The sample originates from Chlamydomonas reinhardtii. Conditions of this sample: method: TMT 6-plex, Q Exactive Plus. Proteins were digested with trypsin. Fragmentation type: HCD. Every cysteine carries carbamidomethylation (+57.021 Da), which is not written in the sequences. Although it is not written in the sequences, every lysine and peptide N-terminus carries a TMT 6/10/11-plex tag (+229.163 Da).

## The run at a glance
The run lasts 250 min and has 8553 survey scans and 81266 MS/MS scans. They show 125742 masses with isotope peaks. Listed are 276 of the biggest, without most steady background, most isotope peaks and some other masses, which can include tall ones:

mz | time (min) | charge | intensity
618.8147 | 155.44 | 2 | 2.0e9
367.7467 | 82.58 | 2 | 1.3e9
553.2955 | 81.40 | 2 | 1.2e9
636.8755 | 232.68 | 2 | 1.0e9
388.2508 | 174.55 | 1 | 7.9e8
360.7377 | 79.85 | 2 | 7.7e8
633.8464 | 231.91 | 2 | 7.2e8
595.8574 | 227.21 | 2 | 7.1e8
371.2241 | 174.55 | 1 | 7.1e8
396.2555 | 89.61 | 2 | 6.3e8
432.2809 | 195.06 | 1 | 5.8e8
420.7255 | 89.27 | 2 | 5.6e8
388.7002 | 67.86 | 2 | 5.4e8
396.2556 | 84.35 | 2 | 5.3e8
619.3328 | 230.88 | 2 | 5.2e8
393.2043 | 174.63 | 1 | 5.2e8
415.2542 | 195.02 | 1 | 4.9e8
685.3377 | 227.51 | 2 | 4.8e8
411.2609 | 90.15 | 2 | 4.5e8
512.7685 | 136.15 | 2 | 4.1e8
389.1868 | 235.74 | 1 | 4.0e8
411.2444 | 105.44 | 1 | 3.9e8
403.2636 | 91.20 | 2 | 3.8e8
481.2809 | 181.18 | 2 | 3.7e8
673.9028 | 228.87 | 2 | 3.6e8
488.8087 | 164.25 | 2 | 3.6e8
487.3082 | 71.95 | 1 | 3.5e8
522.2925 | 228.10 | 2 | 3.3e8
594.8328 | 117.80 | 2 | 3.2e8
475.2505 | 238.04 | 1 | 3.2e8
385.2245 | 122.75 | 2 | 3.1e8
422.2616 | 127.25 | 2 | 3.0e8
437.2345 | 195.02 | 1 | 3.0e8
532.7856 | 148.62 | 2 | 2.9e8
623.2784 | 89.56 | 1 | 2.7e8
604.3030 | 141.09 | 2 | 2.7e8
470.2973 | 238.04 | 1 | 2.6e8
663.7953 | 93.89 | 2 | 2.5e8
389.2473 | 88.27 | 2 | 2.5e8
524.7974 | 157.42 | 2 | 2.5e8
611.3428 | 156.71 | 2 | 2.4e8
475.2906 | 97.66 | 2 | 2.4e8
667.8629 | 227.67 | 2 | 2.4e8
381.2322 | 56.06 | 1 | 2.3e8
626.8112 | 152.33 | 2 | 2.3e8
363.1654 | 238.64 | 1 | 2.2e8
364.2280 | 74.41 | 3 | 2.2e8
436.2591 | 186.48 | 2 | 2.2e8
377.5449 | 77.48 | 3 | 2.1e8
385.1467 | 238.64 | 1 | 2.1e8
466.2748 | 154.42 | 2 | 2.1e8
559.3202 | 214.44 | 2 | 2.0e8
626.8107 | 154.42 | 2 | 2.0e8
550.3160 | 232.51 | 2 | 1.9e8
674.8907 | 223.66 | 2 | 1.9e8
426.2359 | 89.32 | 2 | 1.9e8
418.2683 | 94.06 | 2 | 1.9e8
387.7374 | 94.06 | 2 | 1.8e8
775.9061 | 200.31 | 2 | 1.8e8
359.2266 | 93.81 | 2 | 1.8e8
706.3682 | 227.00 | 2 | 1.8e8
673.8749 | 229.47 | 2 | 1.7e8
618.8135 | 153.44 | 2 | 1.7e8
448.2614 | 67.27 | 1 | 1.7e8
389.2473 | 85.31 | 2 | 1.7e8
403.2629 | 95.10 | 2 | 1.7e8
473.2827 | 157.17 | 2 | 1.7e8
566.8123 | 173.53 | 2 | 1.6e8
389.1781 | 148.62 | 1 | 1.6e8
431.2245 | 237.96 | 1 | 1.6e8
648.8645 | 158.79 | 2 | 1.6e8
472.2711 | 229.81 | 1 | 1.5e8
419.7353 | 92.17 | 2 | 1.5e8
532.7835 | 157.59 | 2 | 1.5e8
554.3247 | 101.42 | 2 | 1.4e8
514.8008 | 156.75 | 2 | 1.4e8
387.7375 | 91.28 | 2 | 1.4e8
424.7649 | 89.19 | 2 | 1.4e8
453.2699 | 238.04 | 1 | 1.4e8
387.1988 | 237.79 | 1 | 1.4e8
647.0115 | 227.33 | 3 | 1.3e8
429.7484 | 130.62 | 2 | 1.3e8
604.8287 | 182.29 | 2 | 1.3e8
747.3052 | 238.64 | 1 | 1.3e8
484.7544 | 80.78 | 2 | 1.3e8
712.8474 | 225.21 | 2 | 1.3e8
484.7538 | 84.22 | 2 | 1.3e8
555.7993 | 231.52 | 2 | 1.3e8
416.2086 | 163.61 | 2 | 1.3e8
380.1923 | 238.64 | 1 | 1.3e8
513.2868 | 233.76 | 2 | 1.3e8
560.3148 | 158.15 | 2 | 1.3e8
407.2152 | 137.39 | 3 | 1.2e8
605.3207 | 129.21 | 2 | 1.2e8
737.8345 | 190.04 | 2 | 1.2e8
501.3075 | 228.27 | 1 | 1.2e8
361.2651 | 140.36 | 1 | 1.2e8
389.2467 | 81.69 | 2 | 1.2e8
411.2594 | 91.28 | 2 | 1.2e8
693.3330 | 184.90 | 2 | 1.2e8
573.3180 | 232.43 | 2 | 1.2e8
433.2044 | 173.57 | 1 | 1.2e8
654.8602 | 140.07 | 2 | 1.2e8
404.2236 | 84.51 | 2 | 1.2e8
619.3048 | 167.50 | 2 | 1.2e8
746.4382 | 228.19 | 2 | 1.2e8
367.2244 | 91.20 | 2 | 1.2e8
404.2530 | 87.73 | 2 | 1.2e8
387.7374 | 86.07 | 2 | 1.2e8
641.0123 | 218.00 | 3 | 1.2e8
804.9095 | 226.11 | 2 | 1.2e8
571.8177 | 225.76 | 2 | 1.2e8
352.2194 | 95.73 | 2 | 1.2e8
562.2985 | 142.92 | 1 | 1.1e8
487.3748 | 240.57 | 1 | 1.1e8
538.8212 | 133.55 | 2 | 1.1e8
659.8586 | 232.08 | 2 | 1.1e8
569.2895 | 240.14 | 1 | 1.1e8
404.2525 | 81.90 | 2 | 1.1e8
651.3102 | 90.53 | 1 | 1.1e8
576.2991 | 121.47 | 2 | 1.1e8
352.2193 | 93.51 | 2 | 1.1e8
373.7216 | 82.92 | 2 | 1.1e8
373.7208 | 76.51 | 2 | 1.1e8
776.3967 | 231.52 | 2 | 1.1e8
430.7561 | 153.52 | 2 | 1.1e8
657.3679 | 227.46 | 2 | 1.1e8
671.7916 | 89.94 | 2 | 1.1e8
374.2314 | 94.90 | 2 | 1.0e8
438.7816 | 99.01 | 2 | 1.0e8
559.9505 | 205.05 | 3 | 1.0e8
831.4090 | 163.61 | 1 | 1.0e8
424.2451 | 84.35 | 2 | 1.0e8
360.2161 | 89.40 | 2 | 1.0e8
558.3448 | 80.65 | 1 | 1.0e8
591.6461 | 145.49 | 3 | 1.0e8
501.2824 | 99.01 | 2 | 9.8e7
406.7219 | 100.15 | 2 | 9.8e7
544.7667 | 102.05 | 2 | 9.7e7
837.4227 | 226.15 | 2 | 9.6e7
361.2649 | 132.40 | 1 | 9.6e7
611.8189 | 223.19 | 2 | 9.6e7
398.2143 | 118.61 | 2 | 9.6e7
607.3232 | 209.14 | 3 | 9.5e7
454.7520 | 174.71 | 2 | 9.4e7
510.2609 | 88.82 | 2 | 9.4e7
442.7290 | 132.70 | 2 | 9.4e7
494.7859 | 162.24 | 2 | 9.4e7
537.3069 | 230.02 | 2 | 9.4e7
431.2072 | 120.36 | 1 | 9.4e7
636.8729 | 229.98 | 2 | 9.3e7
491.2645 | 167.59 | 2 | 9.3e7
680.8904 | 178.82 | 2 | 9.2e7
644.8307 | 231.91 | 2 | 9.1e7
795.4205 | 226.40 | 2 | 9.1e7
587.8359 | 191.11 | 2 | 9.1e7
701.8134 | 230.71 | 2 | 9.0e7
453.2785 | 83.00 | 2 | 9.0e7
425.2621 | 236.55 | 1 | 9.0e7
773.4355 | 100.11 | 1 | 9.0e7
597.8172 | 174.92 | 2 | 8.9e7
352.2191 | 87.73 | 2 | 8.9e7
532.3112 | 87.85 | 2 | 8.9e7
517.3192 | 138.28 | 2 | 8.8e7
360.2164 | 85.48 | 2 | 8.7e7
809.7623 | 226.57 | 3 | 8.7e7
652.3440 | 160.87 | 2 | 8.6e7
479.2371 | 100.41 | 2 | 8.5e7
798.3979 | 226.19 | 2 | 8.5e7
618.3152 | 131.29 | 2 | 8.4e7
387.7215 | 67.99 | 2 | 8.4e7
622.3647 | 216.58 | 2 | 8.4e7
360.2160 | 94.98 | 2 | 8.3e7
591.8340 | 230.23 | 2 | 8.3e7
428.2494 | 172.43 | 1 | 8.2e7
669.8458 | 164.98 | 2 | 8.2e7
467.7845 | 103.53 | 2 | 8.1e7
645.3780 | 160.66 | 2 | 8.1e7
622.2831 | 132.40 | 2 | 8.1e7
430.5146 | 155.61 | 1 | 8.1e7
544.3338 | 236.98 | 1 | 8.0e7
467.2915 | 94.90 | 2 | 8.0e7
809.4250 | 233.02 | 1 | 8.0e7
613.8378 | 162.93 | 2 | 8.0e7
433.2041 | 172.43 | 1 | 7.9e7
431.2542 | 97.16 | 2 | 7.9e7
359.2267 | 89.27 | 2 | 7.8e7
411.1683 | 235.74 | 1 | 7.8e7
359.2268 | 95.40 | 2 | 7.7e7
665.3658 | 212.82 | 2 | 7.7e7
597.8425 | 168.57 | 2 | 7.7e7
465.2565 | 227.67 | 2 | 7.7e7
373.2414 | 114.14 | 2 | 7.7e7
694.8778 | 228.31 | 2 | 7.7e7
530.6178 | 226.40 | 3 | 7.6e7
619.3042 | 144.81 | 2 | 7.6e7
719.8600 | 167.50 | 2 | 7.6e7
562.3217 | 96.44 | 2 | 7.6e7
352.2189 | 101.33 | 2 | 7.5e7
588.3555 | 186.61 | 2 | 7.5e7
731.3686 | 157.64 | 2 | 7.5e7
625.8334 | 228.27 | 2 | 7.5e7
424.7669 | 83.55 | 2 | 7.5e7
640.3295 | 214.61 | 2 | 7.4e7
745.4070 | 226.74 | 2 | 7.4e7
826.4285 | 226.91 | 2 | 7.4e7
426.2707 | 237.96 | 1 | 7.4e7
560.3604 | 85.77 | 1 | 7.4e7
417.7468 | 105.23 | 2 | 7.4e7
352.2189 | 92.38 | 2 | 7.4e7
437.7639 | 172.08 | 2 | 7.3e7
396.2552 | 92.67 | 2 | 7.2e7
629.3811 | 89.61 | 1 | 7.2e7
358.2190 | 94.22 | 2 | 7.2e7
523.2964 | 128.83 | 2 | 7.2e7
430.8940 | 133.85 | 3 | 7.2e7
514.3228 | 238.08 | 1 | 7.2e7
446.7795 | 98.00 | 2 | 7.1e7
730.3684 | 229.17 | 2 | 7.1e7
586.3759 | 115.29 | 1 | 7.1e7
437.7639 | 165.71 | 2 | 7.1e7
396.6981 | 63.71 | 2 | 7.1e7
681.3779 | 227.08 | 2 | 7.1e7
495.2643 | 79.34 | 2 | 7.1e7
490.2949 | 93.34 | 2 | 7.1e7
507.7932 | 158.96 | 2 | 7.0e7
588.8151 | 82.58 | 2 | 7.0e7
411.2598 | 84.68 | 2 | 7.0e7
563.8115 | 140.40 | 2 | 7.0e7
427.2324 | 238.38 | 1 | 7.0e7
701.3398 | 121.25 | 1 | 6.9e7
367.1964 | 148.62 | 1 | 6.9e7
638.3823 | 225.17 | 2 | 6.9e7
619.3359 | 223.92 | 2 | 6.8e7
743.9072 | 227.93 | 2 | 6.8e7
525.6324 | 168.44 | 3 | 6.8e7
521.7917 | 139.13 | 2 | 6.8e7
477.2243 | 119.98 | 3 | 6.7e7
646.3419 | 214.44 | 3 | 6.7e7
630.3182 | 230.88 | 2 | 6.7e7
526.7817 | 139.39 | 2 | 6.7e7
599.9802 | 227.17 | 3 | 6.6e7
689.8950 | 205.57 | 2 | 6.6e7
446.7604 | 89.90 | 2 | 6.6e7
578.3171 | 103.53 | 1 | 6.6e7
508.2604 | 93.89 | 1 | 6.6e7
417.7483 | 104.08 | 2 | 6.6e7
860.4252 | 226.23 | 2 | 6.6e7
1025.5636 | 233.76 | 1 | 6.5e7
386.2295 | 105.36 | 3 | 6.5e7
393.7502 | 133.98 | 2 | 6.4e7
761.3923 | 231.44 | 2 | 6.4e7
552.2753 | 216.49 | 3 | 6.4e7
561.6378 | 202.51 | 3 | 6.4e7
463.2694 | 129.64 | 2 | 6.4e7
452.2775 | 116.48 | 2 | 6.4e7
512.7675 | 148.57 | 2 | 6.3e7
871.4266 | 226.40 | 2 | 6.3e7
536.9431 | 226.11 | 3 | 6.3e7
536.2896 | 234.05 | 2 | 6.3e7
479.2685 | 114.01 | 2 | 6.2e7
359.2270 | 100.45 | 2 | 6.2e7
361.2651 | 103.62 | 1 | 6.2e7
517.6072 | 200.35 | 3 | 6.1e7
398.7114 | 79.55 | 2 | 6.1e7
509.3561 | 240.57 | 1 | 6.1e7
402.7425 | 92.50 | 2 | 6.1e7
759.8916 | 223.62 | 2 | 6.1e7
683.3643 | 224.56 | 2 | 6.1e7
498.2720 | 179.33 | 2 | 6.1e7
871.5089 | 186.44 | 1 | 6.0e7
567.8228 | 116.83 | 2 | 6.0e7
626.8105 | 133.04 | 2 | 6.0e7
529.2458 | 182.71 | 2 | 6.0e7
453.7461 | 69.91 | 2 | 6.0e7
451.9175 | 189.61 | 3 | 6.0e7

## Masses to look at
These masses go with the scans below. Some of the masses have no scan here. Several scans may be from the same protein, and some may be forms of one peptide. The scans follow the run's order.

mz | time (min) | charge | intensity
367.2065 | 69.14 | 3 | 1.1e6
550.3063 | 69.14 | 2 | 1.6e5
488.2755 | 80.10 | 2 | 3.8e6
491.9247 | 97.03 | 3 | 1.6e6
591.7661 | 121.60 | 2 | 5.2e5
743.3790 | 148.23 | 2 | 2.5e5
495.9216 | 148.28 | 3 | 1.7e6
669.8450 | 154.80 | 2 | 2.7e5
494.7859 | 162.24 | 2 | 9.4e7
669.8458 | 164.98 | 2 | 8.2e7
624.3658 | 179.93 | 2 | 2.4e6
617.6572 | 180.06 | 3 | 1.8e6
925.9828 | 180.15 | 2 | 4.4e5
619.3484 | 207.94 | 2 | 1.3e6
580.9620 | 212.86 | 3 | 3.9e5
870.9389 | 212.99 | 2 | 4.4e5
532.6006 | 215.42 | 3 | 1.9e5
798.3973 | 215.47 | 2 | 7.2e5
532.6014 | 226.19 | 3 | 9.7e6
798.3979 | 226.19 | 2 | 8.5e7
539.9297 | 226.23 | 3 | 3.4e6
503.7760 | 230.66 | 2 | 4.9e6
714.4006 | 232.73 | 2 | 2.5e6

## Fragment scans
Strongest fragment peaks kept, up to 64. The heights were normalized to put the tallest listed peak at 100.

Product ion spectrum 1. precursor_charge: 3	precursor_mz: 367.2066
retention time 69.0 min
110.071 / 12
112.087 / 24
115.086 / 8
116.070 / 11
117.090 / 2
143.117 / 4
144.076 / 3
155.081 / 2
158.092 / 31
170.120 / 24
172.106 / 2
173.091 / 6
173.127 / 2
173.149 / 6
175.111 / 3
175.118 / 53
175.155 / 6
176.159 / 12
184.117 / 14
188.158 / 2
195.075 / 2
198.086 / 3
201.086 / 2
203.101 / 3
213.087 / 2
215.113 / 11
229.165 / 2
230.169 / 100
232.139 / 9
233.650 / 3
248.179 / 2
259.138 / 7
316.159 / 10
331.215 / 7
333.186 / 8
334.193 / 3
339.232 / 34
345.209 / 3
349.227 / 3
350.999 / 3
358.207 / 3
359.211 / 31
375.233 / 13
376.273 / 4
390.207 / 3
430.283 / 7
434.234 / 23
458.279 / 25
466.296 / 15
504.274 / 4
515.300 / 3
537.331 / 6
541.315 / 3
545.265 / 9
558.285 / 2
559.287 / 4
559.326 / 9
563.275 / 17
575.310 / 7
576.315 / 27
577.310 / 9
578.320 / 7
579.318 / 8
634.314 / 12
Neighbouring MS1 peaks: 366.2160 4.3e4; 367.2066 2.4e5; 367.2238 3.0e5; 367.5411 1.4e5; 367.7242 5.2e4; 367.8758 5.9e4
Assignments: 110.071 is imm(H), 112.087 is imm(R-NH3), 158.092 is y1-NH3, 175.118 is y1, 184.117 is b1++, 215.113 is y2-NH3, 230.169 is cleaved tag, 232.139 is y2, 233.650 is b2++, 316.159 is y3-NH3, 333.186 is y3, 339.232 is a1, 434.234 is y4, 466.296 is b2, 537.331 is b3, 545.265 is y5-H2O, 563.275 is y5, 634.314 is y6
Proposed peptide: HVAETTGR
Match confidence: confident

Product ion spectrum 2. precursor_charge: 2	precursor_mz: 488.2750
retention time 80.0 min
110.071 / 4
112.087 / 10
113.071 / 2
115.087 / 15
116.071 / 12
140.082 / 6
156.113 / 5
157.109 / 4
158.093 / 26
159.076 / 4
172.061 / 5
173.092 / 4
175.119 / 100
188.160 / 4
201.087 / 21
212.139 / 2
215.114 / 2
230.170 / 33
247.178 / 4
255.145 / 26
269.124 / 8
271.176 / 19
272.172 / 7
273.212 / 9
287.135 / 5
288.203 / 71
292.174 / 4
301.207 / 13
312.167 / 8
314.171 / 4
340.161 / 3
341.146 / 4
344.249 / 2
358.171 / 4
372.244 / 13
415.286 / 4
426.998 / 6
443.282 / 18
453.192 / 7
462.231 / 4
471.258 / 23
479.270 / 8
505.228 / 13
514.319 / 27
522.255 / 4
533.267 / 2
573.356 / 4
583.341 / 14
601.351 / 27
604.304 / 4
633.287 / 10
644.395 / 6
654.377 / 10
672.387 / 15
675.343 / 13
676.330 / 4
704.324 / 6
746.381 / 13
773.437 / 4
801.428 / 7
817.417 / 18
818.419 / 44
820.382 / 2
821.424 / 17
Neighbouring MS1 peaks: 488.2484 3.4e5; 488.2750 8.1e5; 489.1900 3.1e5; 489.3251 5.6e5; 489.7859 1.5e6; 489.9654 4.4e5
Assignments: 112.087 is imm(R-NH3), 157.109 is y1-H2O, 158.093 is y1-NH3, 159.076 is int(AS), 173.092 is int(AE-CO), 175.119 is y1, 201.087 is int(AE), 230.170 is cleaved tag, 273.212 is a1, 287.135 is y2-NH3, 301.207 is b1, 344.249 is a2, 358.171 is y3-NH3, 372.244 is b2, 415.286 is a3, 443.282 is b3, 462.231 is y4, 479.270 is precursor-H2O++, 514.319 is b4, 533.267 is y5, 573.356 is a5, 583.341 is b5-H2O, 601.351 is b5, 604.304 is y6, 644.395 is a6, 654.377 is b6-H2O, 672.387 is b6, 675.343 is y7, 773.437 is a7, 801.428 is b7
Proposed peptide: AAAASAER
Match confidence: confident

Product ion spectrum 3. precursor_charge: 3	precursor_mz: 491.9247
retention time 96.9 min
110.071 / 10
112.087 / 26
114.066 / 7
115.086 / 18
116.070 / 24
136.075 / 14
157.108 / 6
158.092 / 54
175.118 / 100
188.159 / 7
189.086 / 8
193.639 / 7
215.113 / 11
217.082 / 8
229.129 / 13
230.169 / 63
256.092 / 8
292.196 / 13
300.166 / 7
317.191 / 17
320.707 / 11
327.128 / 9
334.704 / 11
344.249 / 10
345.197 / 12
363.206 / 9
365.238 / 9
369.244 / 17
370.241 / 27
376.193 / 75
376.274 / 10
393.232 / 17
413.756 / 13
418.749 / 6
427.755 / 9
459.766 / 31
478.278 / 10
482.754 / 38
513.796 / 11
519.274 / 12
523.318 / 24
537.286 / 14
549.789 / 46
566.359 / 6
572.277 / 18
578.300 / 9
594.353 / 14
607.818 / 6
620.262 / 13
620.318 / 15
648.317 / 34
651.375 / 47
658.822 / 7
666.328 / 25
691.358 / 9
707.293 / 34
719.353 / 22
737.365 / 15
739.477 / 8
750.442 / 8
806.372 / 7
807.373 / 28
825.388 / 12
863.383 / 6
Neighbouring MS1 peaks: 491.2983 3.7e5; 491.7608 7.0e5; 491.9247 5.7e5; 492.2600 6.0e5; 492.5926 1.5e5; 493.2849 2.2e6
Assignments: 112.087 is imm(R-NH3), 157.108 is y1-H2O, 158.092 is y1-NH3, 175.118 is y1, 189.086 is int(SE-CO), 193.639 is b1++, 215.113 is y2-NH3, 217.082 is int(SE), 230.169 is cleaved tag, 334.704 is b5++, 376.193 is y4, 418.749 is b7-H2O++, 427.755 is b7++, 523.318 is b3-NH3, 549.789 is b9++, 578.300 is b10++, 594.353 is b4-NH3, 620.262 is y6, 651.375 is b5-NH3, 707.293 is y7, 750.442 is b6-NH3, 863.383 is y9
Proposed peptide: RPGAGVSEDGSGR
Match confidence: confident

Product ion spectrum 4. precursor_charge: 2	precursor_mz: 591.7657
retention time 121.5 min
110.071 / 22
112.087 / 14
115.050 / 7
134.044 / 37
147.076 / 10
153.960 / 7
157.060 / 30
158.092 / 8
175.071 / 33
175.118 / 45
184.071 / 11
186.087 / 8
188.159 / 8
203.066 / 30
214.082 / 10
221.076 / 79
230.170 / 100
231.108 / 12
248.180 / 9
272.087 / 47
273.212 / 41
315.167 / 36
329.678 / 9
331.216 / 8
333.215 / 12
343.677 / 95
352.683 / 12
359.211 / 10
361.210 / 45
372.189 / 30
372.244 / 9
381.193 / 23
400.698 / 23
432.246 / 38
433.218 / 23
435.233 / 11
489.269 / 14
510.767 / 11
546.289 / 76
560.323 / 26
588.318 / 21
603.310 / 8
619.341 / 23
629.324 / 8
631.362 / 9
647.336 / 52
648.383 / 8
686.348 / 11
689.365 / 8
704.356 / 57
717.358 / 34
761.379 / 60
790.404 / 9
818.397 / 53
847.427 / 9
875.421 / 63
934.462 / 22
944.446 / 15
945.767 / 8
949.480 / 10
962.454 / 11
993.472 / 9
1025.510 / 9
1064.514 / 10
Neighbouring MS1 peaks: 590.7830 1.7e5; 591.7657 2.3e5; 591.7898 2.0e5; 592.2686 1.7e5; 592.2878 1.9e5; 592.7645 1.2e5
Assignments: 115.050 is int(GG), 134.044 is y1, 147.076 is int(SS-CO), 157.060 is int(SS-H2O), 175.071 is int(SS), 186.087 is int(AGG), 203.066 is y2-H2O, 221.076 is y2, 230.170 is cleaved tag, 333.215 is a1, 361.210 is b1, 432.246 is b2, 489.269 is b3, 546.289 is b4, 619.341 is a5, 629.324 is b5-H2O, 647.336 is b5, 686.348 is b6-H2O, 704.356 is b6, 761.379 is b7, 790.404 is a8, 818.397 is b8, 847.427 is a9, 875.421 is b9, 934.462 is a10, 944.446 is b10-H2O, 962.454 is b10
Proposed peptide: MAGGTGGGGSSD
Match confidence: confident

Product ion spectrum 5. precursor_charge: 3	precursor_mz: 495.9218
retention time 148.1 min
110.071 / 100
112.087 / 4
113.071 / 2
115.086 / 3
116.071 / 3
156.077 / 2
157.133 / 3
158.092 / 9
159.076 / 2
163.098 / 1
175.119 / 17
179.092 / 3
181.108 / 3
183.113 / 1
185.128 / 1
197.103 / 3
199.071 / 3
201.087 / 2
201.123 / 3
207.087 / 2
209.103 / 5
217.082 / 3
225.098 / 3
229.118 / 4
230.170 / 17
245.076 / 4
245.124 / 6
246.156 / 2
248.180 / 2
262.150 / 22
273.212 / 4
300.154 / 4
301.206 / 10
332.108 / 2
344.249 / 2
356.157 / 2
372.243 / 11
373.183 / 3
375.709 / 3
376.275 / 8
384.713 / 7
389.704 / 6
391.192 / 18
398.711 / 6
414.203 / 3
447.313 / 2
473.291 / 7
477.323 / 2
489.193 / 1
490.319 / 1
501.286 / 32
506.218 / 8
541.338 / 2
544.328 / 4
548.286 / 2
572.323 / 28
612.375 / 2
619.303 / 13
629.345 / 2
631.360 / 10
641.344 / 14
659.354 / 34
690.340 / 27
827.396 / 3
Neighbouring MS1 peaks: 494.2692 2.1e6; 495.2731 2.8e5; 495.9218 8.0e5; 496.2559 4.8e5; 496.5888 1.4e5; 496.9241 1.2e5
Assignments: 110.071 is imm(H), 112.087 is imm(R-NH3), 157.133 is int(AL-CO), 158.092 is y1-NH3, 159.076 is int(AS), 175.119 is y1, 181.108 is int(HA-CO), 185.128 is int(AL), 197.103 is int(SH-CO), 199.071 is int(ES-H2O), 201.087 is int(AE), 201.123 is int(LD-CO), 207.087 is int(SH-H2O), 209.103 is int(HA), 217.082 is int(ES), 225.098 is int(SH), 229.118 is int(LD), 230.170 is cleaved tag, 245.076 is int(DE), 245.124 is y2-NH3, 262.150 is y2, 273.212 is a1, 300.154 is int(ALD), 301.206 is b1, 332.108 is int(DES), 344.249 is a2, 372.243 is b2, 373.183 is y3-H2O, 389.704 is b6-H2O++, 391.192 is y3, 398.711 is b6++, 414.203 is y7++, 473.291 is a3, 489.193 is y4-NH3, 501.286 is b3, 506.218 is y4, 544.328 is a4, 548.286 is b9++, 572.323 is b4, 619.303 is y5, 631.360 is a5, 641.344 is b5-H2O, 659.354 is b5, 690.340 is y6, 827.396 is y7
Proposed peptide: AAEASHALDESR
Match confidence: confident

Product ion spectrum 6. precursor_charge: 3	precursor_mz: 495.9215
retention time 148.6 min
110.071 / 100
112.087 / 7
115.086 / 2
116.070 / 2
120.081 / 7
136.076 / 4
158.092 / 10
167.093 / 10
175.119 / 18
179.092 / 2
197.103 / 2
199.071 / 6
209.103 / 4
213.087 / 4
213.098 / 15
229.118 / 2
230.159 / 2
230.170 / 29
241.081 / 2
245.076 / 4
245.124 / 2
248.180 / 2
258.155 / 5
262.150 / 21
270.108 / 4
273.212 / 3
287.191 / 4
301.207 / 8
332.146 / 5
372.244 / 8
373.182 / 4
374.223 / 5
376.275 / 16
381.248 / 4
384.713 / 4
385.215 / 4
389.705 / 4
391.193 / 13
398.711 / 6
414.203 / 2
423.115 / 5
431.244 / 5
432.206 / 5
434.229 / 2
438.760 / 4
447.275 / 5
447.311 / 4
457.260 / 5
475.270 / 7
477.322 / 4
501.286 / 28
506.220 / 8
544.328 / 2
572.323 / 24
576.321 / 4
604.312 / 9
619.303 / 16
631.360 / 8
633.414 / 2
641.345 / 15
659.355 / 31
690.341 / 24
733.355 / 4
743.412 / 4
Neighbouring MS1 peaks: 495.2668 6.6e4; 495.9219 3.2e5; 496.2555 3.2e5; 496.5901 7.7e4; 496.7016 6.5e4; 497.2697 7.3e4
Same precursor as scan 5 and at about the same time. The peaks in common include that scan's b6++, y1, y2, y3, y4, y5, y6 and y7++.
Assignments: 110.071 is imm(H), 112.087 is imm(R-NH3), 158.092 is y1-NH3, 175.119 is y1, 209.103 is int(HA), 229.118 is int(LD), 230.170 is cleaved tag, 245.076 is int(DE), 245.124 is y2-NH3, 262.150 is y2, 273.212 is a1, 301.207 is b1, 372.244 is b2, 373.182 is y3-H2O, 389.705 is b6-H2O++, 391.193 is y3, 398.711 is b6++, 414.203 is y7++, 434.229 is b7++, 501.286 is b3, 506.220 is y4, 544.328 is a4, 572.323 is b4, 619.303 is y5, 631.360 is a5, 641.345 is b5-H2O, 659.355 is b5, 690.341 is y6
Proposed peptide: AAEASHALDESR
Match confidence: confident

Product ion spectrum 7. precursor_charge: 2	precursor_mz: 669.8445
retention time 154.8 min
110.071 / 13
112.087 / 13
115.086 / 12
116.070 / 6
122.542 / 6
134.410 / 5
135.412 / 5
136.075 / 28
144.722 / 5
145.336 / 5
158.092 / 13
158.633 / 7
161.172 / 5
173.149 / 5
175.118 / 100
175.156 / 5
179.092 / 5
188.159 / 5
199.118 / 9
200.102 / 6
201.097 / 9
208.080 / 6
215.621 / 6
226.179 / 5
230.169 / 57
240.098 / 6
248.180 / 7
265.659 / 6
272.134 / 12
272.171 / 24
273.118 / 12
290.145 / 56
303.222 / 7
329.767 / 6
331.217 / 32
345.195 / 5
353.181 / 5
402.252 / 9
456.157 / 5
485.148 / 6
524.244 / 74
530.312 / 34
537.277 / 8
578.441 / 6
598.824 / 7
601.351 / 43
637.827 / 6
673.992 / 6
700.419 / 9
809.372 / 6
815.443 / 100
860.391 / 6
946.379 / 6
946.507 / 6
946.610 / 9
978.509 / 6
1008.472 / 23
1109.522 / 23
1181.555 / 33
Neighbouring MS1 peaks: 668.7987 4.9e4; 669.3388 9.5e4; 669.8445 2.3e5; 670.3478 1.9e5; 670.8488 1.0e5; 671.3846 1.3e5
Assignments: 112.087 is imm(R-NH3), 136.075 is imm(Y), 158.092 is y1-NH3, 175.118 is y1, 200.102 is int(AQ), 230.169 is cleaved tag, 272.134 is y2-H2O, 273.118 is y2-NH3, 290.145 is y2, 303.222 is a1, 331.217 is b1, 402.252 is b2, 524.244 is y4, 530.312 is b3, 601.351 is b4, 700.419 is b5, 809.372 is y7, 815.443 is b6, 978.509 is b7, 1008.472 is y9
Proposed peptide: TAQAVDYADR
Match confidence: confident

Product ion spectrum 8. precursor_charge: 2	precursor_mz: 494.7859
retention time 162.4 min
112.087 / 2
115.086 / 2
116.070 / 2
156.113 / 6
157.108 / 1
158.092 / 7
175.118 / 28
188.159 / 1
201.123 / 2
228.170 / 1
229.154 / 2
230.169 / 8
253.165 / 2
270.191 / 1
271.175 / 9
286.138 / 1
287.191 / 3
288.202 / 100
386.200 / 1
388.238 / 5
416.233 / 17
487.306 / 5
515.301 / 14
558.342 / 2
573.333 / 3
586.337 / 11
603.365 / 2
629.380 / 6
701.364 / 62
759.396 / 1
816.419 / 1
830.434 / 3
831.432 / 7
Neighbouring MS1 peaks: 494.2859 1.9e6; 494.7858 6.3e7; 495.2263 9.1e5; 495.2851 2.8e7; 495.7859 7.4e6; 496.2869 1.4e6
Assignments: 112.087 is imm(R-NH3), 157.108 is y1-H2O, 158.092 is y1-NH3, 175.118 is y1, 230.169 is cleaved tag, 270.191 is y2-H2O, 271.175 is y2-NH3, 286.138 is int(VAD), 287.191 is b1, 288.202 is y2, 386.200 is y3-NH3, 388.238 is a2, 416.233 is b2, 487.306 is a3, 515.301 is b3, 558.342 is a4, 573.333 is y5, 586.337 is b4, 701.364 is b5
Proposed peptide: GEVADLR
Match confidence: confident

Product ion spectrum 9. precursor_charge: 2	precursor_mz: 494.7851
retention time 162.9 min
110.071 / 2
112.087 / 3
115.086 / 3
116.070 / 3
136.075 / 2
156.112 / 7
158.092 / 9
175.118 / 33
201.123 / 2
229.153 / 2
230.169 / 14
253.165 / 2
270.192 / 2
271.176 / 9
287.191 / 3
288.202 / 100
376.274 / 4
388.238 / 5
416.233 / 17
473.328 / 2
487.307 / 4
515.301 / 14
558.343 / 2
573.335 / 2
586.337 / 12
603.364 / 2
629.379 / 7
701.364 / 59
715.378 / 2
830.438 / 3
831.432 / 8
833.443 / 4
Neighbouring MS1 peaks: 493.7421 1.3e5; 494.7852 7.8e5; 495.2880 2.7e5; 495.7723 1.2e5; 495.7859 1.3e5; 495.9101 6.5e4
The same precursor as scan 8. Shared peaks include scan 8's b1, b2, b3, b4, b5, y1, y2 and y5.
Assignments: 112.087 is imm(R-NH3), 158.092 is y1-NH3, 175.118 is y1, 230.169 is cleaved tag, 270.192 is y2-H2O, 271.176 is y2-NH3, 287.191 is b1, 288.202 is y2, 388.238 is a2, 416.233 is b2, 487.307 is a3, 515.301 is b3, 558.343 is a4, 573.335 is y5, 586.337 is b4, 701.364 is b5
Proposed peptide: GEVADLR
Match confidence: confident

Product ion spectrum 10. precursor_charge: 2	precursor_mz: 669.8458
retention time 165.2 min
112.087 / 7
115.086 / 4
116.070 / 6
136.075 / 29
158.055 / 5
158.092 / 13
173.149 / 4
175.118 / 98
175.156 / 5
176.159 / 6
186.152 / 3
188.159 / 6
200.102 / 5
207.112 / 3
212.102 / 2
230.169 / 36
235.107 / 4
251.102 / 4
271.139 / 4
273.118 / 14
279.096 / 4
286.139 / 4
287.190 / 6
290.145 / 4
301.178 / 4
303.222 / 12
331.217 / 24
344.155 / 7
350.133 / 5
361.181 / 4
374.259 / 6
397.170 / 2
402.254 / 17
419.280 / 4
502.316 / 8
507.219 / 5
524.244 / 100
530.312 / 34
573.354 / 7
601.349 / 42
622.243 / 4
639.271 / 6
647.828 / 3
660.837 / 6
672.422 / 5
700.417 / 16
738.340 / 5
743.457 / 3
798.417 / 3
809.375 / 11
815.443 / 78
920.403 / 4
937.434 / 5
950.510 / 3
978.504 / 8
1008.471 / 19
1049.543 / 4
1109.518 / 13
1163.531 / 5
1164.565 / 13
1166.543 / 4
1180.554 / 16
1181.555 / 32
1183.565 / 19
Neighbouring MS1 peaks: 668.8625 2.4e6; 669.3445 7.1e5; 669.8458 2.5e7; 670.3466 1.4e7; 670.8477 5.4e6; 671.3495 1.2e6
The same precursor as scan 7, but 10 min later. Recurring here: scan 7's b5, b6, b7, y1, y2, y4, y7 and y9.
Assignments: 112.087 is imm(R-NH3), 136.075 is imm(Y), 158.092 is y1-NH3, 175.118 is y1, 200.102 is int(AQ), 207.112 is int(YA-CO), 230.169 is cleaved tag, 235.107 is int(YA), 251.102 is int(DY-CO), 271.139 is int(AQA), 273.118 is y2-NH3, 279.096 is int(DY), 286.139 is int(AVD), 290.145 is y2, 303.222 is a1, 331.217 is b1, 344.155 is y3-NH3, 350.133 is int(DYA), 361.181 is y3, 374.259 is a2, 402.254 is b2, 502.316 is a3, 507.219 is y4-NH3, 524.244 is y4, 530.312 is b3, 573.354 is a4, 601.349 is b4, 622.243 is y5-NH3, 639.271 is y5, 660.837 is precursor-H2O++, 672.422 is a5, 700.417 is b5, 738.340 is y6, 798.417 is b6-NH3, 809.375 is y7, 815.443 is b6, 920.403 is y8-NH3, 937.434 is y8, 950.510 is a7, 978.504 is b7, 1008.471 is y9, 1049.543 is b8, 1164.565 is b9
Proposed peptide: TAQAVDYADR
Match confidence: confident

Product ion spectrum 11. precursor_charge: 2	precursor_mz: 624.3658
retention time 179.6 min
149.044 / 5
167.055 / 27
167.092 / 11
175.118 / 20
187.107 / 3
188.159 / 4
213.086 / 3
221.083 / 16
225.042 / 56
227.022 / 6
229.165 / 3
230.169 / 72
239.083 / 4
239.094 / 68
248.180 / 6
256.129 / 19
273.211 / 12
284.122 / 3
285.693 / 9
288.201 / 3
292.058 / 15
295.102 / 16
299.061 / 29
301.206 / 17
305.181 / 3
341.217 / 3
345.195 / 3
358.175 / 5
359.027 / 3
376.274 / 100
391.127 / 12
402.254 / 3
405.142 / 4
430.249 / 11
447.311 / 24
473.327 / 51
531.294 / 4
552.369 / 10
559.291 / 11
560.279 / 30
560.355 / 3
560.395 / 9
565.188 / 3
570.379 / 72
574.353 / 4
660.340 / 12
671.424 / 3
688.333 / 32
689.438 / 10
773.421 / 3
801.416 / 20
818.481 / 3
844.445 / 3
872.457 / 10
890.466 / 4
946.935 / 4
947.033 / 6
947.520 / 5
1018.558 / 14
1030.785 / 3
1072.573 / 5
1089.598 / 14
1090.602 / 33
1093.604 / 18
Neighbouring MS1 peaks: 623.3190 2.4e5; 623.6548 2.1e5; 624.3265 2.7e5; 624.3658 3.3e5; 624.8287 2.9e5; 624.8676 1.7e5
Assignments: 230.169 is cleaved tag, 273.211 is a1, 301.206 is b1, 376.274 is y1, 402.254 is a2, 430.249 is b2, 447.311 is y2, 531.294 is a3, 559.291 is b3, 560.395 is y3, 660.340 is a4, 671.424 is y4-H2O, 688.333 is b4, 689.438 is y4, 773.421 is a5, 801.416 is b5, 818.481 is y5, 872.457 is b6, 947.520 is y6
Proposed peptide: AEEEIAK
Match confidence: confident

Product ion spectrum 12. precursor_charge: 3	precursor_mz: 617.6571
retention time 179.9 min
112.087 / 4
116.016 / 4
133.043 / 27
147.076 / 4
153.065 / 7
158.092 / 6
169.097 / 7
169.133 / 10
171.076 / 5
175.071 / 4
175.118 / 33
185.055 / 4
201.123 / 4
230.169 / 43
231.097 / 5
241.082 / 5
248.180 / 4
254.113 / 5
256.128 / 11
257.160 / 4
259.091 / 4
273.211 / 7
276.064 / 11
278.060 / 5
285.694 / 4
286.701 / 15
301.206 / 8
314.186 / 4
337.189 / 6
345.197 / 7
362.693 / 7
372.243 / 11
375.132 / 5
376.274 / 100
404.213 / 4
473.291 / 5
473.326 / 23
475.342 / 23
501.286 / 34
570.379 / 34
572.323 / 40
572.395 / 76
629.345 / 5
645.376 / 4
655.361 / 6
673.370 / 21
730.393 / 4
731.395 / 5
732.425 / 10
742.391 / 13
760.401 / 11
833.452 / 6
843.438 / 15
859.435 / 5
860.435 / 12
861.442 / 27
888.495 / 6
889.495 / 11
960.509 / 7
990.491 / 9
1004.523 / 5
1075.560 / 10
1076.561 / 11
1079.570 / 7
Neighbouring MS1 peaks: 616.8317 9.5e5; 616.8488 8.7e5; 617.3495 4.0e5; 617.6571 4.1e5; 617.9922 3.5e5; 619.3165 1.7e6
Assignments: 133.043 is imm(C(cam)), 230.169 is cleaved tag, 231.097 is int(TE), 241.082 is int(EE-H2O), 259.091 is int(EE), 273.211 is a1, 286.701 is y3++, 301.206 is b1, 372.243 is b2, 376.274 is y1, 473.291 is a3, 475.342 is y2, 501.286 is b3, 572.323 is b4, 572.395 is y3, 645.376 is a5, 655.361 is b5-H2O, 673.370 is b5, 732.425 is y4, 742.391 is b6-H2O, 760.401 is b6, 833.452 is a7, 843.438 is b7-H2O, 861.442 is b7, 990.491 is b8
Proposed peptide: AAEATSTEECPVK
Match confidence: confident

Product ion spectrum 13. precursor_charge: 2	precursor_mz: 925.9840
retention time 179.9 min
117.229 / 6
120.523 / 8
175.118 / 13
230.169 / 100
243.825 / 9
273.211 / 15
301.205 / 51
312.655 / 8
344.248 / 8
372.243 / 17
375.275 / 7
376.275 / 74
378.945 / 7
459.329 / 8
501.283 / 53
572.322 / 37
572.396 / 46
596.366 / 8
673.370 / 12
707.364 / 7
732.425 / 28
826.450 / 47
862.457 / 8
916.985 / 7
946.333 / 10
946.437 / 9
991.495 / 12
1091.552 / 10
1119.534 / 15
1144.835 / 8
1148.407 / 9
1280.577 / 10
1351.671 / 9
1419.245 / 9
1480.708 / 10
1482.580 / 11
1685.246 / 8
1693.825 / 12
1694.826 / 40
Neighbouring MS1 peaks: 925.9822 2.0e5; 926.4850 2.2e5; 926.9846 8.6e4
Same neutral mass as scan 12, at another charge and at about the same time. The peaks in common include that scan's b1, b2, b3, b4, b5, y1, y3 and y4.
Assignments: 230.169 is cleaved tag, 273.211 is a1, 301.205 is b1, 344.248 is a2, 372.243 is b2, 376.275 is y1, 501.283 is b3, 572.322 is b4, 572.396 is y3, 673.370 is b5, 732.425 is y4, 1091.552 is y7, 1119.534 is b9
Proposed peptide: AAEATSTEECPVK
Match confidence: confident

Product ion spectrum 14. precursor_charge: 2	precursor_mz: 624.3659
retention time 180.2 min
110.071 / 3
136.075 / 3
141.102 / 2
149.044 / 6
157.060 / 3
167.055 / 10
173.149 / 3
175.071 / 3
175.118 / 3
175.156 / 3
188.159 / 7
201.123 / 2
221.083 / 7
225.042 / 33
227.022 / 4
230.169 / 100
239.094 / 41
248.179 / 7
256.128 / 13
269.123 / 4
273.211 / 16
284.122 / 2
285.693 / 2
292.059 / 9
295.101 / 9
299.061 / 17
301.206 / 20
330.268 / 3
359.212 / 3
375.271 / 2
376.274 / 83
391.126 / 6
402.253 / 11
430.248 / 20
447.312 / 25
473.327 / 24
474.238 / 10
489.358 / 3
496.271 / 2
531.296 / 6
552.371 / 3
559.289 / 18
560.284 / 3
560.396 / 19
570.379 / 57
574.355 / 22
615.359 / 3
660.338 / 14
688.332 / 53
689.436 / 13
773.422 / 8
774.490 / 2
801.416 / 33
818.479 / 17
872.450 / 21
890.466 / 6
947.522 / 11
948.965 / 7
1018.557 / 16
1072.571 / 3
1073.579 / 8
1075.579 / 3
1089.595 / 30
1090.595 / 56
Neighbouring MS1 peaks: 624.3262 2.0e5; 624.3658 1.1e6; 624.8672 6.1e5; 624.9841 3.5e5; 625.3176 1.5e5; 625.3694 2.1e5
The same precursor as scan 11. Recurring here: scan 11's b5, b6, y1, y2, y3, y4, y5 and y6.
Assignments: 230.169 is cleaved tag, 273.211 is a1, 301.206 is b1, 376.274 is y1, 402.253 is a2, 430.248 is b2, 447.312 is y2, 531.296 is a3, 559.289 is b3, 560.396 is y3, 615.359 is precursor-H2O++, 660.338 is a4, 688.332 is b4, 689.436 is y4, 773.422 is a5, 801.416 is b5, 818.479 is y5, 872.450 is b6, 947.522 is y6
Proposed peptide: AEEEIAK
Match confidence: confident

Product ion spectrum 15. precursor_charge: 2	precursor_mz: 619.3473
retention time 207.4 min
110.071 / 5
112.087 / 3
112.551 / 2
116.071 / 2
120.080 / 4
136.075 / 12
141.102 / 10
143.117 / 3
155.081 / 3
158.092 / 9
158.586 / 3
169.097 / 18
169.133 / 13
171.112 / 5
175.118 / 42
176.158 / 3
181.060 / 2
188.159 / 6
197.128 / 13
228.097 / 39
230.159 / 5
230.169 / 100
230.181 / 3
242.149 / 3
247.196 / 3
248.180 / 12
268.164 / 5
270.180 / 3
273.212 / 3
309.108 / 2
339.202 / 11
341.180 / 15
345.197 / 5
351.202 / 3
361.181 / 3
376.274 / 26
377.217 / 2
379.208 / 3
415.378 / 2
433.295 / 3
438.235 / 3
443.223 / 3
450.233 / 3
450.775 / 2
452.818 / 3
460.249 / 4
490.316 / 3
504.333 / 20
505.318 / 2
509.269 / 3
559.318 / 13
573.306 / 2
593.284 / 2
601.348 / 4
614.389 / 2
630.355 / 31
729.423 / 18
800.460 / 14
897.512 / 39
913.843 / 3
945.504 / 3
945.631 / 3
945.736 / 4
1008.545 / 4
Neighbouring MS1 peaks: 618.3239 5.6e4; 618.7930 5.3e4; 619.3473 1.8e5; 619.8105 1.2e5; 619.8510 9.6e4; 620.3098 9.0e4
Assignments: none made
Proposed peptide: not identified

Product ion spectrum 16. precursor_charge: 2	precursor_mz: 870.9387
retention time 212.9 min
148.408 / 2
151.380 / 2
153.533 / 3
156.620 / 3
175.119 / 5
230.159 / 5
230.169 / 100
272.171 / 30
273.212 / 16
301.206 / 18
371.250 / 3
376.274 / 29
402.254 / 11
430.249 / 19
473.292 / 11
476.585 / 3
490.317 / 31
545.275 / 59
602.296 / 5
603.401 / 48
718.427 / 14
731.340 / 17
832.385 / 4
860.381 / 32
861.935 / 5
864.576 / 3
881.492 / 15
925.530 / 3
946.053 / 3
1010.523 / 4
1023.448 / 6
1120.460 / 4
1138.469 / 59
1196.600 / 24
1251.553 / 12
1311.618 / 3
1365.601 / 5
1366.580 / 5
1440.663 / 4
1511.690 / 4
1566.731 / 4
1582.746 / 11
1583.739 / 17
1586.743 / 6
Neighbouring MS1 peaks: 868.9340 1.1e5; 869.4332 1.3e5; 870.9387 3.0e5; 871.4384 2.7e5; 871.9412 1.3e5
Assignments: 230.169 is cleaved tag, 273.212 is a1, 301.206 is b1, 376.274 is y1, 402.254 is a2, 430.249 is b2, 473.292 is y2-NH3, 490.317 is y2, 545.275 is b3, 602.296 is b4, 603.401 is y3, 718.427 is y4, 731.340 is b5, 832.385 is a6, 860.381 is b6, 861.935 is precursor-H2O++, 881.492 is y5, 1010.523 is y6, 1023.448 is b7, 1120.460 is b8-H2O, 1138.469 is b8, 1196.600 is y8, 1251.553 is b9, 1311.618 is y9, 1365.601 is b10, 1440.663 is y10
Proposed peptide: AEDGEEYDINK
Match confidence: confident

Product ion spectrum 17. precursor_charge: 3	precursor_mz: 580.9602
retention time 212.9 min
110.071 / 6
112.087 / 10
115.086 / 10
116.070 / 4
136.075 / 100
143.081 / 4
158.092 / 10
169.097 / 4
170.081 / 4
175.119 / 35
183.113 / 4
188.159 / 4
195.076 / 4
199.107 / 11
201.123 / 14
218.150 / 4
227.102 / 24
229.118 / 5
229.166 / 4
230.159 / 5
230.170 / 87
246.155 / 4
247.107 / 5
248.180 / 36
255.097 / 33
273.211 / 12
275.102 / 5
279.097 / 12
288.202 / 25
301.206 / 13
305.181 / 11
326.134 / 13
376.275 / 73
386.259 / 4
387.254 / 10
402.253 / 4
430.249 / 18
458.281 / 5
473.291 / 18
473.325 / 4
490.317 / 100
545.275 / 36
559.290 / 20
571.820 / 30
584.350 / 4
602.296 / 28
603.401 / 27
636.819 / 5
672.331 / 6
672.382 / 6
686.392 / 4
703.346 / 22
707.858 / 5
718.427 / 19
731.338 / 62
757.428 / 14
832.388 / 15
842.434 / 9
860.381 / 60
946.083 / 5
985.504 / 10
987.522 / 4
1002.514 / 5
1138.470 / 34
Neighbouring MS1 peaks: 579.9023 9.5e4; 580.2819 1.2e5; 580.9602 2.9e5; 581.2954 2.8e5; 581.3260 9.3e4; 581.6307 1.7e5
Same neutral mass as scan 16, at another charge and at about the same time. The peaks in common include scan 16's b4, b5, b6, b8, y1, y2, y3 and y4.
Assignments: 136.075 is imm(Y), 201.123 is int(DI-CO), 229.118 is int(DI), 230.170 is cleaved tag, 273.211 is a1, 279.097 is int(YD), 301.206 is b1, 376.275 is y1, 402.253 is a2, 430.249 is b2, 473.291 is y2-NH3, 490.317 is y2, 545.275 is b3, 602.296 is b4, 603.401 is y3, 703.346 is a5, 718.427 is y4, 731.338 is b5, 832.388 is a6, 860.381 is b6, 1138.470 is b8
Proposed peptide: AEDGEEYDINK
Match confidence: confident

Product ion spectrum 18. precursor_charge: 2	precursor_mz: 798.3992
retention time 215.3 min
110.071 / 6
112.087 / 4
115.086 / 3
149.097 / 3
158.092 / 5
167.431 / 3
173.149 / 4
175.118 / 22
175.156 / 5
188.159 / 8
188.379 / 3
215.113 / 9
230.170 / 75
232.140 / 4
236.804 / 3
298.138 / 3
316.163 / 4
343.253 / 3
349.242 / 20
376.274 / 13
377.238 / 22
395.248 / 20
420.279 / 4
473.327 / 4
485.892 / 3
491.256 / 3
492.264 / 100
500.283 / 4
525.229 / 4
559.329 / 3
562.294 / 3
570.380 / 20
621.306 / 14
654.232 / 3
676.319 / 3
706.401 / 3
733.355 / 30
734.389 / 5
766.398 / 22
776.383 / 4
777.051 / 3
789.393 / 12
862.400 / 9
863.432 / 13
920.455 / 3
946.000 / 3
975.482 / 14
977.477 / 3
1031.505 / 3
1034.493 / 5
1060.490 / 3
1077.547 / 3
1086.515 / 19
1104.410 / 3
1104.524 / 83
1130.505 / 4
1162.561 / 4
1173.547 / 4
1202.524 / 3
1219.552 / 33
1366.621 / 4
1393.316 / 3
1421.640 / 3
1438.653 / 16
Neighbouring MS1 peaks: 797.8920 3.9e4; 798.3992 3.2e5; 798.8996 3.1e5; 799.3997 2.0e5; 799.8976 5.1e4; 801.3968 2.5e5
Assignments: 112.087 is imm(R-NH3), 158.092 is y1-NH3, 175.118 is y1, 215.113 is y2-NH3, 230.170 is cleaved tag, 232.140 is y2, 316.163 is y3-NH3, 349.242 is a1, 377.238 is b1, 491.256 is y5, 492.264 is b2, 562.294 is y6, 621.306 is b3, 733.355 is y9, 734.389 is b4, 789.393 is precursor-H2O++, 862.400 is y10, 863.432 is b5, 920.455 is b6, 975.482 is y11, 977.477 is b7, 1034.493 is b8, 1086.515 is y12-H2O, 1104.524 is y12, 1162.561 is b10, 1202.524 is y13-NH3, 1219.552 is y13
Proposed peptide: FDELEGGGAGTTGR
Match confidence: confident

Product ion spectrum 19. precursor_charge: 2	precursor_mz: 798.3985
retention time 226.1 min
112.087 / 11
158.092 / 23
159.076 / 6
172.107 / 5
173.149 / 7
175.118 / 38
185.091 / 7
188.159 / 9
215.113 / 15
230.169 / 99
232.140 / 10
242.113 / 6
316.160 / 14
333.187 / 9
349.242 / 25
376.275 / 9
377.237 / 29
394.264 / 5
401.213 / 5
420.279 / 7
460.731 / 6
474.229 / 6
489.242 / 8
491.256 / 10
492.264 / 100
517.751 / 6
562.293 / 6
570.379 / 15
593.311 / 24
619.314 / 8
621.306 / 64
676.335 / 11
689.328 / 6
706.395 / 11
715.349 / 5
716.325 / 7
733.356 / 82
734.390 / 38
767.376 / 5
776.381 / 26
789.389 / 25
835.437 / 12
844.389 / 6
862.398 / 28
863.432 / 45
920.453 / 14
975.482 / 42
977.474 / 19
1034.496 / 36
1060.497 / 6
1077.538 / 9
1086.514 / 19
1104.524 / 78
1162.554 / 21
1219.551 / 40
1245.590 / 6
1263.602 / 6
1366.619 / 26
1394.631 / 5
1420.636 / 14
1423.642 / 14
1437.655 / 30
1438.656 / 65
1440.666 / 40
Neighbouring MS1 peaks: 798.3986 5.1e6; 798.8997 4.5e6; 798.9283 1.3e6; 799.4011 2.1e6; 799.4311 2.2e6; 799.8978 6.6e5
The same precursor as scan 18, but 11 min later. The peaks in common include scan 18's y2, y5, y6, y9, y10, y11, y12 and y13.
Assignments: 112.087 is imm(R-NH3), 158.092 is y1-NH3, 159.076 is int(GT), 175.118 is y1, 215.113 is y2-NH3, 230.169 is cleaved tag, 232.140 is y2, 316.160 is y3-NH3, 333.187 is y3, 349.242 is a1, 377.237 is b1, 474.229 is y5-NH3, 491.256 is y5, 492.264 is b2, 562.293 is y6, 593.311 is a3, 619.314 is y7, 621.306 is b3, 676.335 is y8, 706.395 is a4, 715.349 is y9-H2O, 716.325 is y9-NH3, 733.356 is y9, 734.390 is b4, 789.389 is precursor-H2O++, 835.437 is a5, 844.389 is y10-H2O, 862.398 is y10, 863.432 is b5, 920.453 is b6, 975.482 is y11, 977.474 is b7, 1034.496 is b8, 1086.514 is y12-H2O, 1104.524 is y12, 1162.554 is b10, 1219.551 is y13, 1245.590 is b11-H2O, 1263.602 is b11
Proposed peptide: FDELEGGGAGTTGR
Match confidence: confident

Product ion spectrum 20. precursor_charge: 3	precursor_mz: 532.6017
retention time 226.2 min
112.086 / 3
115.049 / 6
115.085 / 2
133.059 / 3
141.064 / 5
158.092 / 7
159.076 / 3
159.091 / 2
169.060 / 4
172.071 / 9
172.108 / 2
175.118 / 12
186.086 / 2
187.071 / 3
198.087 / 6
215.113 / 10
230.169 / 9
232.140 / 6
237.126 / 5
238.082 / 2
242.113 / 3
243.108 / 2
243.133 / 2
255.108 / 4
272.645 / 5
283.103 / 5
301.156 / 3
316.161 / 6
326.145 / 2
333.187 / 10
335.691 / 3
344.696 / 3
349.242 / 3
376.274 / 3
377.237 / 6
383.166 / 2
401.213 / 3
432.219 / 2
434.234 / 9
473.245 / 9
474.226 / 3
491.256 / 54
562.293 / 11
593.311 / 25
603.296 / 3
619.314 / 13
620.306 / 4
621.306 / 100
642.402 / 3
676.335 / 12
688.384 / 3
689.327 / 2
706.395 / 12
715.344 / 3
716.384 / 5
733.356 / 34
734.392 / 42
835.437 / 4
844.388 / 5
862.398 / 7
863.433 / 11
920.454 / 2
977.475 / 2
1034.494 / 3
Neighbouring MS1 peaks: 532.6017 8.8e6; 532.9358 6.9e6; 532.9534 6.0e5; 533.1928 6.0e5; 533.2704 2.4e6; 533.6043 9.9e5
Same neutral mass as scan 18, at another charge, but 11 min later. Recurring here: that scan's b7, b8, y1, y2, y5, y6, y9 and y10.
Assignments: 112.086 is imm(R-NH3), 115.049 is int(GG), 141.064 is int(GT-H2O), 158.092 is y1-NH3, 159.076 is int(GT), 169.060 is int(EG-H2O), 172.071 is int(GGG), 175.118 is y1, 186.086 is int(GGA), 187.071 is int(EG), 215.113 is y2-NH3, 230.169 is cleaved tag, 232.140 is y2, 237.126 is y5-H2O++, 243.108 is int(GGGA), 243.133 is int(EL), 272.645 is y6-H2O++, 301.156 is y7-H2O++, 316.161 is y3-NH3, 333.187 is y3, 349.242 is a1, 377.237 is b1, 434.234 is y4, 473.245 is y5-H2O, 474.226 is y5-NH3, 491.256 is y5, 562.293 is y6, 593.311 is a3, 603.296 is b3-H2O, 619.314 is y7, 621.306 is b3, 676.335 is y8, 706.395 is a4, 715.344 is y9-H2O, 716.384 is b4-H2O, 733.356 is y9, 734.392 is b4, 835.437 is a5, 844.388 is y10-H2O, 862.398 is y10, 863.433 is b5, 920.454 is b6, 977.475 is b7, 1034.494 is b8
Proposed peptide: FDELEGGGAGTTGR
Match confidence: confident

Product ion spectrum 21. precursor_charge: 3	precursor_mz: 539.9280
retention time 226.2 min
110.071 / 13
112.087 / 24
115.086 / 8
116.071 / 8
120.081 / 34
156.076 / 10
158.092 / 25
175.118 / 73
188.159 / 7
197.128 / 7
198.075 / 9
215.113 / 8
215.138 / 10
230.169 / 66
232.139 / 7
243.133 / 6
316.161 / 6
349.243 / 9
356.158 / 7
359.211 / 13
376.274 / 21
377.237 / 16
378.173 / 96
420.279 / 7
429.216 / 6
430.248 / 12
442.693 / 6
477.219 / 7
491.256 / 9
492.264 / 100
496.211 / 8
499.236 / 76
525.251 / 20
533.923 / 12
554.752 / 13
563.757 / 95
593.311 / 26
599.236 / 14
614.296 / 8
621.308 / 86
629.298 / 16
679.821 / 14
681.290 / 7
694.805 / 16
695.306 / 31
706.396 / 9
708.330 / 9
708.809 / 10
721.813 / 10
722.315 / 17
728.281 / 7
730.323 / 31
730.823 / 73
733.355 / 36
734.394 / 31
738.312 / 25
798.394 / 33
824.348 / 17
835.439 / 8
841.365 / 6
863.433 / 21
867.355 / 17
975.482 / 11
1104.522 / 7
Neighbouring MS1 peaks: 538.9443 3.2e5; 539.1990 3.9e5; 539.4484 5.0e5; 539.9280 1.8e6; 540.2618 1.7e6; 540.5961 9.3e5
Compared with scan 18, this peptide measures about 21.98 Da heavier. Recurring here: that scan's b1, b2, b3, b4, y1, y2, y5 and y9.
Assignments: 112.087 is imm(R-NH3), 120.081 is imm(F), 158.092 is y1-NH3, 175.118 is y1, 215.113 is y2-NH3, 215.138 is int(EL-CO), 230.169 is cleaved tag, 232.139 is y2, 243.133 is int(EL), 316.161 is y3-NH3, 349.243 is a1, 377.237 is b1, 442.693 is y10++, 491.256 is y5, 492.264 is b2, 499.236 is y11++, 533.923 is precursor-H2O+++, 554.752 is y12-H2O++, 563.757 is y12++, 593.311 is a3, 621.308 is b3, 706.396 is a4, 733.355 is y9, 734.394 is b4, 867.355 is y10-NH3
Proposed peptide: FDELEGGGAGTTGR + a sodium ion in place of a proton (+21.982 Da) (site open)
Match confidence: fairly confident

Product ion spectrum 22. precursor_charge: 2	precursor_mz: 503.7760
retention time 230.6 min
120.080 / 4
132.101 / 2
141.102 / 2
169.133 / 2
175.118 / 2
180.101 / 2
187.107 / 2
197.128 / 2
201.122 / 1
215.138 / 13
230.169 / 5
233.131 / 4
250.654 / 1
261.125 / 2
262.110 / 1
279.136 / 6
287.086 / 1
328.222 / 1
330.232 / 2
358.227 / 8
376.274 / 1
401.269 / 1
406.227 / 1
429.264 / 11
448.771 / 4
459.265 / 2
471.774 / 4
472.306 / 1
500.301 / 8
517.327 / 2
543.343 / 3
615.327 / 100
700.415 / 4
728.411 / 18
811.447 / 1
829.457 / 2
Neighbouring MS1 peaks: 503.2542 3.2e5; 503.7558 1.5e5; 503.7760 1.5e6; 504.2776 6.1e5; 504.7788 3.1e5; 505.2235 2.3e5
Assignments: 132.101 is y1, 215.138 is y2-CH4SO, 230.169 is cleaved tag, 261.125 is y2-H2O, 279.136 is y2, 328.222 is y3-CH4SO, 330.232 is a1, 358.227 is b1, 401.269 is a2, 429.264 is b2, 471.774 is precursor-CH4SO++, 472.306 is a3, 500.301 is b3, 615.327 is b4, 700.415 is a5, 728.411 is b5, 811.447 is b6-CH4SO
Proposed peptide: QAADIM(ox)L
Match confidence: confident

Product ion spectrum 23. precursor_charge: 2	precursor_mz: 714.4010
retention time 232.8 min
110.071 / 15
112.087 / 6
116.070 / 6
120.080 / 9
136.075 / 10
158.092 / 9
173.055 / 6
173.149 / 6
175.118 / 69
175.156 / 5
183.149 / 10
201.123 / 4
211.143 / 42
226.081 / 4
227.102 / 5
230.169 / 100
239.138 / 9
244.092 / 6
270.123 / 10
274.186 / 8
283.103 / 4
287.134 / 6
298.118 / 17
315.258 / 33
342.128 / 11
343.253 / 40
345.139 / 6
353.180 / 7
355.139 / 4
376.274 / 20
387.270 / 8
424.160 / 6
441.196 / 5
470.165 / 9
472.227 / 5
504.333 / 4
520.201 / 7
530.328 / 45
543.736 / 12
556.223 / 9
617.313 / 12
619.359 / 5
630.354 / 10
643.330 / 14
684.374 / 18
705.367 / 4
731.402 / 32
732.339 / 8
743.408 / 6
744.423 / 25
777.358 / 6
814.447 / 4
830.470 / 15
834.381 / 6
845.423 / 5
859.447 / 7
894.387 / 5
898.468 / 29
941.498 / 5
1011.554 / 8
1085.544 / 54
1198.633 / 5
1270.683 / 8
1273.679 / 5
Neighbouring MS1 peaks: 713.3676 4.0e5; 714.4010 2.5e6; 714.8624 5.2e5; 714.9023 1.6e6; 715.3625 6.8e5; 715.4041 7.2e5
Assignments: 112.087 is imm(R-NH3), 158.092 is y1-NH3, 175.118 is y1, 230.169 is cleaved tag, 287.134 is y2-NH3, 315.258 is a1, 342.128 is int(PED), 343.253 is b1, 441.196 is int(PEDV), 530.328 is y4, 556.223 is int(PEDVD), 684.374 is b4, 744.423 is y6, 859.447 is y7, 898.468 is b6, 1011.554 is b7, 1085.544 is y9
Proposed peptide: LPEDVDLLER
Match confidence: confident

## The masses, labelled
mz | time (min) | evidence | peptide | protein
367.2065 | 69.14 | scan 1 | HVAETTGR | S1 motif domain-containing protein (A0A2K3D261)
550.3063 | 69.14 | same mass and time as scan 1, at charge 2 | HVAETTGR | S1 motif domain-containing protein (A0A2K3D261)
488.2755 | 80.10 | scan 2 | AAAASAER | Uncharacterized protein (A0A2K3DPG6)
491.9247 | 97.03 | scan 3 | RPGAGVSEDGSGR | Uncharacterized protein (A0A2K3D3I5)
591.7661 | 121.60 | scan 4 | MAGGTGGGGSSD | Uncharacterized protein (A8HPD5)
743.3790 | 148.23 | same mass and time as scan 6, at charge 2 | AAEASHALDESR | Uncharacterized protein (A0A2K3DPG6)
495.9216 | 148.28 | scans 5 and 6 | AAEASHALDESR | Uncharacterized protein (A0A2K3DPG6)
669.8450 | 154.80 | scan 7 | TAQAVDYADR | Uncharacterized protein (A8HPD5)
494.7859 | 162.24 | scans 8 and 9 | GEVADLR | Uncharacterized protein (A8HPD5)
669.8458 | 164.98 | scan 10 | TAQAVDYADR | Uncharacterized protein (A8HPD5)
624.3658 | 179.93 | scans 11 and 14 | AEEEIAK | Uncharacterized protein (A0A2K3D3I5)
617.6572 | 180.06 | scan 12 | AAEATSTEECPVK | S1 motif domain-containing protein (A0A2K3D261)
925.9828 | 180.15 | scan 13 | AAEATSTEECPVK | S1 motif domain-containing protein (A0A2K3D261)
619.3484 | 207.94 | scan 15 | unlabelled | -
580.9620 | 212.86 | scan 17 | AEDGEEYDINK | Uncharacterized protein (A0A2K3DPG6)
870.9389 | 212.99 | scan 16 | AEDGEEYDINK | Uncharacterized protein (A0A2K3DPG6)
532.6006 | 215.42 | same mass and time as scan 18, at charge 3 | FDELEGGGAGTTGR | Uncharacterized protein (A8HPD5)
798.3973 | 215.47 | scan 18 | FDELEGGGAGTTGR | Uncharacterized protein (A8HPD5)
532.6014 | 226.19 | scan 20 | FDELEGGGAGTTGR | Uncharacterized protein (A8HPD5)
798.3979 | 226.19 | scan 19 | FDELEGGGAGTTGR | Uncharacterized protein (A8HPD5)
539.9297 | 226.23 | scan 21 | FDELEGGGAGTTGR plus a sodium ion in place of a proton (+21.982 Da), site not determined | Uncharacterized protein (A8HPD5)
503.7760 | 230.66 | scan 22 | QAADIM(ox)L | Uncharacterized protein (A8HPD5)
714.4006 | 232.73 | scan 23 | LPEDVDLLER | Uncharacterized protein (A0A2K3D3I5)

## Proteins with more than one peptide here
- Scans 1, 12 and 13: 2 peptides of S1 motif domain-containing protein (CHLRE_12g490000v5, A0A2K3D261). These scans cover residues 115-122 and 219-231 of its 333 residues.
- Scans 2, 5, 6, 16 and 17: 3 peptides of Uncharacterized protein (CHLRE_06g278700v5, A0A2K3DPG6). These scans cover residues 353-360, 433-444 and 587-597 of its 634 residues.
- Scans 3, 11, 14 and 23: 3 peptides of Uncharacterized protein (CHLRE_12g497000v5, A0A2K3D3I5). These scans cover residues 29-35, 602-611 and 771-783 of its 948 residues.
- Scans 4, 7, 8, 9, 10, 18, 19, 20, 21 and 22: 5 peptides of Uncharacterized protein (CHLRE_01g012800v5, A8HPD5). These scans cover residues 137-143, 289-298, 358-383 and 441-447 of its 447 residues.